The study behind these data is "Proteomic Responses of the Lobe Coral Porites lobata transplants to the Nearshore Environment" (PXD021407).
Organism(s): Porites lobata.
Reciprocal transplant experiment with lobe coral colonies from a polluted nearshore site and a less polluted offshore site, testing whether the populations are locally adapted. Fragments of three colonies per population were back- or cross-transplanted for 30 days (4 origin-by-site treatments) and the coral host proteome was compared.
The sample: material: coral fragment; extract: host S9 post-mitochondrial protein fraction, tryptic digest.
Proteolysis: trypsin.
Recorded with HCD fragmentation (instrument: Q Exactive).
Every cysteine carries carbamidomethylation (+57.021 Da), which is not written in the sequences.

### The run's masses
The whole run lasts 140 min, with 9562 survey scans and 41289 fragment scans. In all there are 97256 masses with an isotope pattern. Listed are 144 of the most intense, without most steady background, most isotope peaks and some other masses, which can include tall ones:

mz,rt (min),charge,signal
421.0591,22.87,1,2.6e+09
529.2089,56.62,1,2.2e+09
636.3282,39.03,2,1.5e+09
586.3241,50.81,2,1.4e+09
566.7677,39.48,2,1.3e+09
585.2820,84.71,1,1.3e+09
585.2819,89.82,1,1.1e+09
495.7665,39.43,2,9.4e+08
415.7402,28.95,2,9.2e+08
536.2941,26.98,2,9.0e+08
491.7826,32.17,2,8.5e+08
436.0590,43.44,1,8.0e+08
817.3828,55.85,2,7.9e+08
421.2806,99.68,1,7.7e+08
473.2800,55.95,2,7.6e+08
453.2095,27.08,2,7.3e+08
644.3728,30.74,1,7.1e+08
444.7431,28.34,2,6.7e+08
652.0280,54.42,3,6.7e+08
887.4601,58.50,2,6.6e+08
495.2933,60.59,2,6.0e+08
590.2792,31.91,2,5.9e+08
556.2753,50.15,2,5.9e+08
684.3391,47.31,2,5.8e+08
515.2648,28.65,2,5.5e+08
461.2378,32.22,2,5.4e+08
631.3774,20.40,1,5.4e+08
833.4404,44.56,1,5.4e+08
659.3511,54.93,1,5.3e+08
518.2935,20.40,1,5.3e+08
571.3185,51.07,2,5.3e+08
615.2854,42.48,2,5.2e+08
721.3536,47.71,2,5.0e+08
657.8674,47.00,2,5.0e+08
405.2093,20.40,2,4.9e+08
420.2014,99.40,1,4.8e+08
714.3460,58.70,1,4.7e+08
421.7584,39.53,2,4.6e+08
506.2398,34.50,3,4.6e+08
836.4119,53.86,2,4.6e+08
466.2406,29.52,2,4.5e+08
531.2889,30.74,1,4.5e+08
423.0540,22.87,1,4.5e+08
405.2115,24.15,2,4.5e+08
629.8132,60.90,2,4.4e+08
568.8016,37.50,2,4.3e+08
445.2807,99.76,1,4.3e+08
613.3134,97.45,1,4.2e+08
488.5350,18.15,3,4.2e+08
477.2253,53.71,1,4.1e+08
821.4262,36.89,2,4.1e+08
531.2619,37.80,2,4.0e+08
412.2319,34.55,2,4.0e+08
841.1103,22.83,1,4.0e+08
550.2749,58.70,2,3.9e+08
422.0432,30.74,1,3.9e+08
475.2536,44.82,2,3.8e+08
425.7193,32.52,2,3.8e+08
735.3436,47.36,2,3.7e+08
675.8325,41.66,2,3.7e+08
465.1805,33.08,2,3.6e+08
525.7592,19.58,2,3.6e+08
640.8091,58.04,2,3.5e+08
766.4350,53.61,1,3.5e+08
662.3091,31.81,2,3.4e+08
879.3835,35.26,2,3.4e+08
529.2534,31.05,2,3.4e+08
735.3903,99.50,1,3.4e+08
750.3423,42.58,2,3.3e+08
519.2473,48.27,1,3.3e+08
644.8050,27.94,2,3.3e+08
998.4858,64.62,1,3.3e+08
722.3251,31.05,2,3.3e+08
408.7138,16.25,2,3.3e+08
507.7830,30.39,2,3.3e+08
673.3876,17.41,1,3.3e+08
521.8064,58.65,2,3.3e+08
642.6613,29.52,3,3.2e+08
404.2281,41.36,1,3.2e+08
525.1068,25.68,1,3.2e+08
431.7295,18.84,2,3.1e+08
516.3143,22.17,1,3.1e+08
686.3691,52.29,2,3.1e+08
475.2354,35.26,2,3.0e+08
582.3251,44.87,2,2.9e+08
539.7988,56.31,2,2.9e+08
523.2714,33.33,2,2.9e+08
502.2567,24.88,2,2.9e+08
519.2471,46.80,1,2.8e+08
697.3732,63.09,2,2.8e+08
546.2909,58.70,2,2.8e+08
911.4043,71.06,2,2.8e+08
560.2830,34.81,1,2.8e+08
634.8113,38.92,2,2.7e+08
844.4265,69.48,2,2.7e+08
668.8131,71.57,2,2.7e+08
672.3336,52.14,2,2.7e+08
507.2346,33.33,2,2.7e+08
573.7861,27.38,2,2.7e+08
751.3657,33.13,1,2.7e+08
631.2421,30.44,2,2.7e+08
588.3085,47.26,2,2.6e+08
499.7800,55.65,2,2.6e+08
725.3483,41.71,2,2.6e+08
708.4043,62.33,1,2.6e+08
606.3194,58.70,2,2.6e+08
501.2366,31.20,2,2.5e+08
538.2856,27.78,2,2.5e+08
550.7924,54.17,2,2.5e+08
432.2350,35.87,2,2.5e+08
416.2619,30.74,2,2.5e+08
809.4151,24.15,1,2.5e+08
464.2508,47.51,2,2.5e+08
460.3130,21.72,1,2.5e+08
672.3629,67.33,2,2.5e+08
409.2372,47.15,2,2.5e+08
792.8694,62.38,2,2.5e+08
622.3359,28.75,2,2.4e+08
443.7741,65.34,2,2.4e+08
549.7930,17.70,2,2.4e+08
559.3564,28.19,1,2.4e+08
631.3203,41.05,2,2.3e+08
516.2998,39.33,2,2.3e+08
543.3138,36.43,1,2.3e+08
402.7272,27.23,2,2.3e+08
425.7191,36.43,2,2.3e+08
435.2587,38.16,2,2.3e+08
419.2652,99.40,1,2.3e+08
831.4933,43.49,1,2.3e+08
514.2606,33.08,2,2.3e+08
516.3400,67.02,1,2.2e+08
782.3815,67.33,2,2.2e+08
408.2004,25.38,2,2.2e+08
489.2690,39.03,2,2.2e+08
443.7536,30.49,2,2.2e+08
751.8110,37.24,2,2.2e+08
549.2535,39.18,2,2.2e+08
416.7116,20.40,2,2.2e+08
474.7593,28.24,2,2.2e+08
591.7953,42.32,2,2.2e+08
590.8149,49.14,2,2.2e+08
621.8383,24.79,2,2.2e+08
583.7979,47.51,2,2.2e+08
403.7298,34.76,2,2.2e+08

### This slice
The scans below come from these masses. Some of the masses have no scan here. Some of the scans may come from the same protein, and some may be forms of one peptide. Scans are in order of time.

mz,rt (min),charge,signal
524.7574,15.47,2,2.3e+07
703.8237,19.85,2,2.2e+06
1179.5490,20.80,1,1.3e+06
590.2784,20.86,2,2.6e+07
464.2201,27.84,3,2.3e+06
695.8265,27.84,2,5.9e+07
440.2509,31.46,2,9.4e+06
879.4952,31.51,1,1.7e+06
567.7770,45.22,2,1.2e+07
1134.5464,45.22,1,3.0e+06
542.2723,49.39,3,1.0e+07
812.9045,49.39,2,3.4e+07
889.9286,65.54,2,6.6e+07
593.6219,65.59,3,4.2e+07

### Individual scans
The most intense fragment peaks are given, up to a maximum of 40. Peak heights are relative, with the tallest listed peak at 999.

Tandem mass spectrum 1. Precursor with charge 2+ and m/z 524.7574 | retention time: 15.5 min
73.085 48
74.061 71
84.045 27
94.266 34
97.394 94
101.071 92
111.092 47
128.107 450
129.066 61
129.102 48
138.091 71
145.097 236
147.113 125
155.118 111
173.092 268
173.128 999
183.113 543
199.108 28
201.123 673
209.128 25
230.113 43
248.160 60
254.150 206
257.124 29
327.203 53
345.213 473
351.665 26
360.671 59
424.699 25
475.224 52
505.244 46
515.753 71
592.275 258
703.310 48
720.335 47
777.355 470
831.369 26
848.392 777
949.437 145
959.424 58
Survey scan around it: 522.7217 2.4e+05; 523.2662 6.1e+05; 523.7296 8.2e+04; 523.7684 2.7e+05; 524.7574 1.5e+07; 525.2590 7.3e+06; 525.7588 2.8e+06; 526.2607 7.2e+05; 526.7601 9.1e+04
Fragment annotation: 147.113 y1; 248.160 y2; 345.213 y3; 505.244 y4; 592.275 y5; 720.335 y6; 360.671 y6²⁺; 777.355 y7; 848.392 y8; 424.699 y8²⁺; 949.437 y9; 475.224 y9²⁺; 201.123 b2; 129.102 y1-H2O; 327.203 y3-H2O; 703.310 y6-NH3; 351.665 y6-H2O²⁺; 831.369 y8-NH3; 183.113 b2-H2O; 254.150 b3-H2O; 173.128 a2; 515.753 prec-H2O²⁺; 129.066 AG internal; 145.097 TA-CO internal; 173.092 TA internal; 199.108 PT internal; 230.113 TAG internal; 257.124 AGQ internal; 74.061 immonium T; 84.045 immonium Q-NH3; 101.071 immonium Q
Proposed peptide: VTAGQSCPTK - secure

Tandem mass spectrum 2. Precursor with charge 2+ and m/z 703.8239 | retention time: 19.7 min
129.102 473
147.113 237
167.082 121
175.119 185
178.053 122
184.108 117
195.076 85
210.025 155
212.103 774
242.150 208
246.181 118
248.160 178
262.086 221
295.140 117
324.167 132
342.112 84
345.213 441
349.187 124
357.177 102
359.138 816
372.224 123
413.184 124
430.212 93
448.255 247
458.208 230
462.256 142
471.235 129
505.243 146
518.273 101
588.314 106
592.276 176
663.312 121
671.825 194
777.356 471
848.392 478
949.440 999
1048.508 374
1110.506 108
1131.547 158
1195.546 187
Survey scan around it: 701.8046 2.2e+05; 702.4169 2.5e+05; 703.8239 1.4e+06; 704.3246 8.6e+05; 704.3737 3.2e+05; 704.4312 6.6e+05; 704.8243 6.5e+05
Against scan 1, the neutral mass is about 358.13 Da heavier. Shared peaks include scan 1's y1, y2, y3, y4, y5, y7, y8 and y9.
Fragment annotation: 147.113 y1; 248.160 y2; 345.213 y3; 505.243 y4; 592.276 y5; 777.356 y7; 848.392 y8; 949.440 y9; 1048.508 y10; 1195.546 y11; 212.103 b2; 359.138 b3; 458.208 b4; 129.102 y1-H2O; 1131.547 y11-CH4SO; 195.076 b2-NH3; 295.140 b3-CH4SO; 342.112 b3-NH3; 184.108 a2; 430.212 a4; 671.825 prec-CH4SO²⁺; 262.086 NM(+15.99) internal
Proposed peptide: PNM(+15.99)VTAGQSCPTK - secure

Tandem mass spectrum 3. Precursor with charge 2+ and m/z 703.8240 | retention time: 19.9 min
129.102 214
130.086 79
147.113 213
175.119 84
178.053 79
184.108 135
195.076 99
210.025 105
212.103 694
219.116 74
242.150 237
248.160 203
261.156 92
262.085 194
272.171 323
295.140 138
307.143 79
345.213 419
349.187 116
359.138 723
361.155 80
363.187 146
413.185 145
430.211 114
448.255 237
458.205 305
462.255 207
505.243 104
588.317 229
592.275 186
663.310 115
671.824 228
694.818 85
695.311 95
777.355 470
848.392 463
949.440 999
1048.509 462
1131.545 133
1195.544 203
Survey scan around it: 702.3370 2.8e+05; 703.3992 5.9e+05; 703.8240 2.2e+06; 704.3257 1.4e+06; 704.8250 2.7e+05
Same precursor as scan 2 and at about the same time. The peaks in common include that scan's y3, y4, y5, y7, y8, y9, y10 and y11.
Fragment annotation: 147.113 y1; 248.160 y2; 345.213 y3; 505.243 y4; 592.275 y5; 777.355 y7; 848.392 y8; 949.440 y9; 1048.509 y10; 1195.544 y11; 212.103 b2; 359.138 b3; 458.205 b4; 129.102 y1-H2O; 130.086 y1-NH3; 1131.545 y11-CH4SO; 195.076 b2-NH3; 295.140 b3-CH4SO; 184.108 a2; 430.211 a4; 671.824 prec-CH4SO²⁺; 694.818 prec-H2O²⁺; 695.311 prec-NH3²⁺; 262.085 NM(+15.99) internal; 361.155 NM(+15.99)V internal
Proposed peptide: PNM(+15.99)VTAGQSCPTK - secure

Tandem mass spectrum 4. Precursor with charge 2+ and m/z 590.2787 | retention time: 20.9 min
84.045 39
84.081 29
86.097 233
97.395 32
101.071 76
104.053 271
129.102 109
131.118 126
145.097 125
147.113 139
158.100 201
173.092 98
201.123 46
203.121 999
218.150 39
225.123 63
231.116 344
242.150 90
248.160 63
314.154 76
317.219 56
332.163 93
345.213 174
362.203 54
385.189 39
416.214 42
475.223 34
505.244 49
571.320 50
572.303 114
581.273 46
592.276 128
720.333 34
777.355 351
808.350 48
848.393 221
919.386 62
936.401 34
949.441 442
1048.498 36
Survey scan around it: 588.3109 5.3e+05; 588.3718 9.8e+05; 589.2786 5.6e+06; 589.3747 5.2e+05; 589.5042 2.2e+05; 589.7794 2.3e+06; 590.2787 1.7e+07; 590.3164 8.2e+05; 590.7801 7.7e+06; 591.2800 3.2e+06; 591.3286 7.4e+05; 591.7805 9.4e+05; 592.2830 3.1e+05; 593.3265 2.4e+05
Relative to scan 1, this peptide measures about 131.04 Da heavier. Recurring here: scan 1's y3, y4, y5, y6, y7, y8, y9 and y9²⁺. Moved by the same mass: that scan's b2 to 332.163 (b3 here).
Fragment annotation: 147.113 y1; 248.160 y2; 345.213 y3; 505.244 y4; 592.276 y5; 720.333 y6; 777.355 y7; 848.393 y8; 949.441 y9; 475.223 y9²⁺; 231.116 b2; 332.163 b3; 129.102 y1-H2O; 314.154 b3-H2O; 385.189 b4-H2O; 203.121 a2; 581.273 prec-H2O²⁺; 145.097 TA-CO internal; 173.092 TA internal; 201.123 VT internal; 84.045 immonium Q-NH3; 84.081 immonium K-NH3; 101.071 immonium Q; 104.053 immonium M
Proposed peptide: MVTAGQSCPTK - secure

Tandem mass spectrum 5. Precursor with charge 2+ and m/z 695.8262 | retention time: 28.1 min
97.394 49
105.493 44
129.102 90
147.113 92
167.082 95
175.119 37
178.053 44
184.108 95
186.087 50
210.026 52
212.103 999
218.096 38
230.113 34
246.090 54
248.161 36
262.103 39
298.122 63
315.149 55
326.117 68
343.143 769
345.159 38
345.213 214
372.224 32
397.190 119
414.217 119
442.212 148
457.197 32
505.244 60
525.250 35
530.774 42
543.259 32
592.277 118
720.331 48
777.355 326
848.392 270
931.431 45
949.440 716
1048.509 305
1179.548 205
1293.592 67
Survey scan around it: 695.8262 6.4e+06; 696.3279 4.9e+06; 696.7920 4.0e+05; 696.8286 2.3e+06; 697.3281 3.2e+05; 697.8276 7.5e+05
Compared with scan 2, the neutral mass is about 16.00 Da lighter. Shared peaks include scan 2's y2, y3, y4, y5, y7, y8, y9 and y10. Moved by the same mass: scan 2's b3 to 343.143, b4 to 442.212, y11 to 1179.548.
Fragment annotation: 147.113 y1; 248.161 y2; 345.213 y3; 505.244 y4; 592.277 y5; 720.331 y6; 777.355 y7; 848.392 y8; 949.440 y9; 1048.509 y10; 1179.548 y11; 1293.592 y12; 212.103 b2; 343.143 b3; 442.212 b4; 543.259 b5; 129.102 y1-H2O; 931.431 y9-H2O; 326.117 b3-NH3; 525.250 b5-H2O; 184.108 a2; 315.149 a3; 414.217 a4; 186.087 GQ internal; 218.096 NM-CO internal; 230.113 TAG internal; 246.090 NM internal; 345.159 NMV internal
Proposed peptide: PNMVTAGQSCPTK - secure

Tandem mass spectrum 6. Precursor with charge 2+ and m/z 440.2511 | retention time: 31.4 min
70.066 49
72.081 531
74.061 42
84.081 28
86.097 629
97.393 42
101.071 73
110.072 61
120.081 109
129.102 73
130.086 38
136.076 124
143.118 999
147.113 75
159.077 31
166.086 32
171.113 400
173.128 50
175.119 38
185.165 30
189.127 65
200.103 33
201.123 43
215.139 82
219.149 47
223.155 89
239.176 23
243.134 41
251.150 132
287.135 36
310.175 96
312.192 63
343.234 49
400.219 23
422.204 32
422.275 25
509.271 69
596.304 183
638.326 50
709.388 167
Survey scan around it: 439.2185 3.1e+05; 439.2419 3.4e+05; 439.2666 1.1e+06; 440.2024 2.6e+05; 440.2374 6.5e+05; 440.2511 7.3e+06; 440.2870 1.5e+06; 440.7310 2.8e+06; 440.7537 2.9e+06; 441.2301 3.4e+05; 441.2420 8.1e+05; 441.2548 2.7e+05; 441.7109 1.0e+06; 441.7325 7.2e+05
Fragment annotation: 147.113 y1; 310.175 y2; 509.271 y4; 596.304 y5; 709.388 y6; 171.113 b2; 129.102 y1-H2O; 130.086 y1-NH3; 143.118 a2; 159.077 SA internal; 173.128 LS-CO internal; 200.103 AQ internal; 201.123 LS internal; 287.135 SAQ internal; 400.219 LSAQ internal; 72.081 immonium V; 84.081 immonium K-NH3; 86.097 immonium L/I; 101.071 immonium Q; 136.076 immonium Y
Proposed peptide: AVLSAQYK - secure

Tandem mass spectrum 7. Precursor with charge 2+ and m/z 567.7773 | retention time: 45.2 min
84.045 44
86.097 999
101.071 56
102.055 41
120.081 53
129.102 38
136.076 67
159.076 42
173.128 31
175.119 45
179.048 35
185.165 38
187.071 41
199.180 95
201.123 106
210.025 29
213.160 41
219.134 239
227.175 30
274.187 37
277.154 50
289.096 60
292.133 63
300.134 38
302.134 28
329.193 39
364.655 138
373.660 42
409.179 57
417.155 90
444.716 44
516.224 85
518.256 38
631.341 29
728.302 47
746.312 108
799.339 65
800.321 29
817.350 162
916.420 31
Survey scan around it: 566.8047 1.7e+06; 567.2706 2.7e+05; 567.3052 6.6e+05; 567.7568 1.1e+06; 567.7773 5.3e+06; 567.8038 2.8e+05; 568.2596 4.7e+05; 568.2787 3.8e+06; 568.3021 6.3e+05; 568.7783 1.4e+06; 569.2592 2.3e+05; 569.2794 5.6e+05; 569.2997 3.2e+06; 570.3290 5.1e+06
Fragment annotation: 219.134 y2; 289.096 b2; 417.155 b3; 516.224 b4; 746.312 b6; 817.350 b7; 916.420 b8; 201.123 y2-H2O; 728.302 b6-H2O; 799.339 b7-H2O; 800.321 b7-NH3; 185.165 VL-CO internal; 213.160 VL internal; 302.134 TEA internal; 84.045 immonium E-H2O; 86.097 immonium L/I; 101.071 immonium Q; 102.055 immonium E
Proposed peptide: CQQVTEAVLS - secure

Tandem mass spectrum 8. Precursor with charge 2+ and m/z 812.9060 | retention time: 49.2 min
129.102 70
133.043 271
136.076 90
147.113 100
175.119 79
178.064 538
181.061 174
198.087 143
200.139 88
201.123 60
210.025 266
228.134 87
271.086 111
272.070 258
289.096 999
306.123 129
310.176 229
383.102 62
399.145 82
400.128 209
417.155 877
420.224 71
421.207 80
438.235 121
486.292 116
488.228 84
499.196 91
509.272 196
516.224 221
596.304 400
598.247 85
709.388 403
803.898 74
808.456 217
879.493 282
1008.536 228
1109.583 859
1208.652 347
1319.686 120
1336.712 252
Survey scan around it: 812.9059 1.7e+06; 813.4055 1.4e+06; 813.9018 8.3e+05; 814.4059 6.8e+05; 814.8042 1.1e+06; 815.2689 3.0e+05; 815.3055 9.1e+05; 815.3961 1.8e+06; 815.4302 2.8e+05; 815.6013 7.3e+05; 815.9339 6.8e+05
Compared with scan 7, this peptide measures about 490.26 Da heavier. Shared peaks include that scan's b2, b3 and b4. Moved by the same mass: scan 7's y2 to 709.388 (y6 here).
Fragment annotation: 147.113 y1; 310.176 y2; 438.235 y3; 509.272 y4; 596.304 y5; 709.388 y6; 808.456 y7; 879.493 y8; 1008.536 y9; 1109.583 y10; 1208.652 y11; 1336.712 y12; 289.096 b2; 417.155 b3; 516.224 b4; 129.102 y1-H2O; 420.224 y3-H2O; 421.207 y3-NH3; 1319.686 y12-NH3; 271.086 b2-H2O; 272.070 b2-NH3; 399.145 b3-H2O; 400.128 b3-NH3; 499.196 b4-NH3; 133.043 a1; 488.228 a4; 803.898 prec-H2O²⁺; 200.139 QV-CO internal; 201.123 VT internal; 228.134 QV internal; 136.076 immonium Y
Proposed peptide: CQQVTEAVLSAQYK - secure

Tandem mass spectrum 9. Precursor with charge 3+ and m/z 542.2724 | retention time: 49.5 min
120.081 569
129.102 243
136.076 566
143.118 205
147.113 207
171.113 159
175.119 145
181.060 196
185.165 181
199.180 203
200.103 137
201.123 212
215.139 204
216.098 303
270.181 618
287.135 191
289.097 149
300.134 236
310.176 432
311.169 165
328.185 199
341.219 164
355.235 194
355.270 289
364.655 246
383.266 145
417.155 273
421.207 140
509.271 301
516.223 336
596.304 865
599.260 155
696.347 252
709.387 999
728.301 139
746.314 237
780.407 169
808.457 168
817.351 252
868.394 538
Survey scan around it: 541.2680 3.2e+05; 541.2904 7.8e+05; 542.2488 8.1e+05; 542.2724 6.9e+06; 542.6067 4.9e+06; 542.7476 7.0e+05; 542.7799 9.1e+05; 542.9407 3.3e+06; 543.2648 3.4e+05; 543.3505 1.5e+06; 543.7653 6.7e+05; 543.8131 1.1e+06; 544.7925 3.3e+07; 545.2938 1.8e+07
The same neutral mass as scan 8, at another charge and at about the same time. Recurring here: that scan's b3, b4, y1, y2, y4, y5, y6 and y7.
Fragment annotation: 147.113 y1; 310.176 y2; 509.271 y4; 596.304 y5; 709.387 y6; 808.457 y7; 289.097 b2; 417.155 b3; 516.223 b4; 746.314 b6; 817.351 b7; 129.102 y1-H2O; 421.207 y3-NH3; 599.260 b5-H2O; 728.301 b6-H2O; 143.118 AV-CO internal; 171.113 AV internal; 200.103 AQ internal; 201.123 VT internal; 287.135 SAQ internal; 136.076 immonium Y
Proposed peptide: CQQVTEAVLSAQYK - secure

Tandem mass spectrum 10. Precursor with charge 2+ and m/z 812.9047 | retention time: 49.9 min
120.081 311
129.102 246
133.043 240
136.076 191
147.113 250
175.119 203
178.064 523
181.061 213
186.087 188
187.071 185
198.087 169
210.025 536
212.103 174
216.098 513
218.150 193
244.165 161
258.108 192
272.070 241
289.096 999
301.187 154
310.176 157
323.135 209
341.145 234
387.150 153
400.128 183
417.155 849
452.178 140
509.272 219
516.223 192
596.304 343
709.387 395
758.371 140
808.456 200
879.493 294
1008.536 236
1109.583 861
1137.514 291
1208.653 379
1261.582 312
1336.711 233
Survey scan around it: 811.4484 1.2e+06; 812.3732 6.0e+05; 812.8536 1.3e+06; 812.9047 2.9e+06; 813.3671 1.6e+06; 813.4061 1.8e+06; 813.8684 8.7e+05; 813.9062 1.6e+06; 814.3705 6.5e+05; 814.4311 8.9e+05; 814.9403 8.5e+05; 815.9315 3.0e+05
Same neutral mass as scan 9, in a different charge state and at about the same time. Shared peaks include scan 9's b3, b4, y1, y2, y4, y5, y6 and y7.
Fragment annotation: 147.113 y1; 310.176 y2; 509.272 y4; 596.304 y5; 709.387 y6; 808.456 y7; 879.493 y8; 1008.536 y9; 1109.583 y10; 1208.653 y11; 1336.711 y12; 289.096 b2; 417.155 b3; 516.223 b4; 129.102 y1-H2O; 272.070 b2-NH3; 400.128 b3-NH3; 133.043 a1; 136.076 immonium Y
Proposed peptide: CQQVTEAVLSAQYK - secure

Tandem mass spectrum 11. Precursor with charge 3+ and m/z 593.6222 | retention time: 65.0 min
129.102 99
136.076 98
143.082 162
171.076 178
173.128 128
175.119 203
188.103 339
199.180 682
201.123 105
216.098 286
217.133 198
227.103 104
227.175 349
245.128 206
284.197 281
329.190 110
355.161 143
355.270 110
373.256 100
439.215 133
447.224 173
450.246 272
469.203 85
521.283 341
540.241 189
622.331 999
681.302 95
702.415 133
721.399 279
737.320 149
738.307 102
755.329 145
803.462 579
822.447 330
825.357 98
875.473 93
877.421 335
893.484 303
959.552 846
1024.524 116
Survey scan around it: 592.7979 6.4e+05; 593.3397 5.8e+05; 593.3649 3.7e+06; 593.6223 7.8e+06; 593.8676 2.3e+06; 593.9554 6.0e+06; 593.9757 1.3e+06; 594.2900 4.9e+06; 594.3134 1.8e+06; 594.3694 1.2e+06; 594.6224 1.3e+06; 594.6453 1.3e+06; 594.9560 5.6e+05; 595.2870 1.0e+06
Fragment annotation: 175.119 y1; 450.246 y3; 521.283 y4; 622.331 y5; 721.399 y6; 822.447 y7; 893.484 y8; 1024.524 y9; 216.098 b2; 755.329 b7; 875.473 y8-H2O; 737.320 b7-H2O; 738.307 b7-NH3; 188.103 a2; 173.128 TV-CO internal; 201.123 TV internal; 227.103 PE internal; 355.161 PEQ internal; 469.203 PEQN internal; 540.241 PEQNA internal
Proposed peptide: NTPEQNAMATVTAFQR - secure
Probably mixed in: ILGVTTLDVVR/2 at m/z 593.36, with 227.175 b2; 284.197 b3; 373.256 y3; 702.415 y6; 803.462 y7; 959.552 y9

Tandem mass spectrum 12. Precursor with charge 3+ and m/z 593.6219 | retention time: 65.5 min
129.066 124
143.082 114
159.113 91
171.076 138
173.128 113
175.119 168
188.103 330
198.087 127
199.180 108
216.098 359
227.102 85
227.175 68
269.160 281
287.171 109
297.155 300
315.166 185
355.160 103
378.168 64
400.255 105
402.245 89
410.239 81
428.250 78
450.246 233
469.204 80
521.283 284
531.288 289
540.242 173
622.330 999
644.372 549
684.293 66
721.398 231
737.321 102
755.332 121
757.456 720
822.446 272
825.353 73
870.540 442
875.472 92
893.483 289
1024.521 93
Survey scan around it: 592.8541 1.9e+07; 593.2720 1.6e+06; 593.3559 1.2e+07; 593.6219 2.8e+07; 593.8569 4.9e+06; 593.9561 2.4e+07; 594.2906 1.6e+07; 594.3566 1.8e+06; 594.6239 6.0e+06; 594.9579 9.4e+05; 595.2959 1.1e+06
Same precursor as scan 11 and at about the same time. Shared peaks include that scan's y1, y3, y4, y5, y6, y7, y8 and y9.
Fragment annotation: 175.119 y1; 450.246 y3; 521.283 y4; 622.330 y5; 721.398 y6; 822.446 y7; 893.483 y8; 1024.521 y9; 216.098 b2; 684.293 b6; 755.332 b7; 875.472 y8-H2O; 198.087 b2-H2O; 737.321 b7-H2O; 188.103 a2; 227.102 PE internal; 355.160 PEQ internal; 469.204 PEQN internal; 540.242 PEQNA internal
Proposed peptide: NTPEQNAMATVTAFQR - secure

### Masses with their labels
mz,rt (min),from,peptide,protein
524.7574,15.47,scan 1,VTAGQSCPTK,Fructose-bisphosphate aldolase (A0ABN8NH48)
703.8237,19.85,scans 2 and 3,PNM(+15.99)VTAGQSCPTK,Fructose-bisphosphate aldolase (A0ABN8NH48)
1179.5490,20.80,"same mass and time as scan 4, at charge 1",MVTAGQSCPTK,Fructose-bisphosphate aldolase (A0ABN8NH48)
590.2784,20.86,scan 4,MVTAGQSCPTK,Fructose-bisphosphate aldolase (A0ABN8NH48)
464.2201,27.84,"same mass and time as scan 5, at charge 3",PNMVTAGQSCPTK,Fructose-bisphosphate aldolase (A0ABN8NH48)
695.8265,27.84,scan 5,PNMVTAGQSCPTK,Fructose-bisphosphate aldolase (A0ABN8NH48)
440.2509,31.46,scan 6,AVLSAQYK,Fructose-bisphosphate aldolase (A0ABN8NH48)
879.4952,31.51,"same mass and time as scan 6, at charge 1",AVLSAQYK,Fructose-bisphosphate aldolase (A0ABN8NH48)
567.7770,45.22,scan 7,CQQVTEAVLS,Fructose-bisphosphate aldolase (A0ABN8NH48)
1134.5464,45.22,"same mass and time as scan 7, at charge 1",CQQVTEAVLS,Fructose-bisphosphate aldolase (A0ABN8NH48)
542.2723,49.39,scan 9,CQQVTEAVLSAQYK,Fructose-bisphosphate aldolase (A0ABN8NH48)
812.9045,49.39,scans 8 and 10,CQQVTEAVLSAQYK,Fructose-bisphosphate aldolase (A0ABN8NH48)
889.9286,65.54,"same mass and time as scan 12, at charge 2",NTPEQNAMATVTAFQR,Fructose-bisphosphate aldolase (A0ABN8NH48)
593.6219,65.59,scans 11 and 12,NTPEQNAMATVTAFQR,Fructose-bisphosphate aldolase (A0ABN8NH48)

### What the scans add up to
- Scans 1, 2, 3, 4, 5, 6, 7, 8, 9, 10, 11 and 12: 7 peptides of Fructose-bisphosphate aldolase (PLOB_00017641, A0ABN8NH48). These scans cover residues 199-212 and 228-256 of its 359 residues.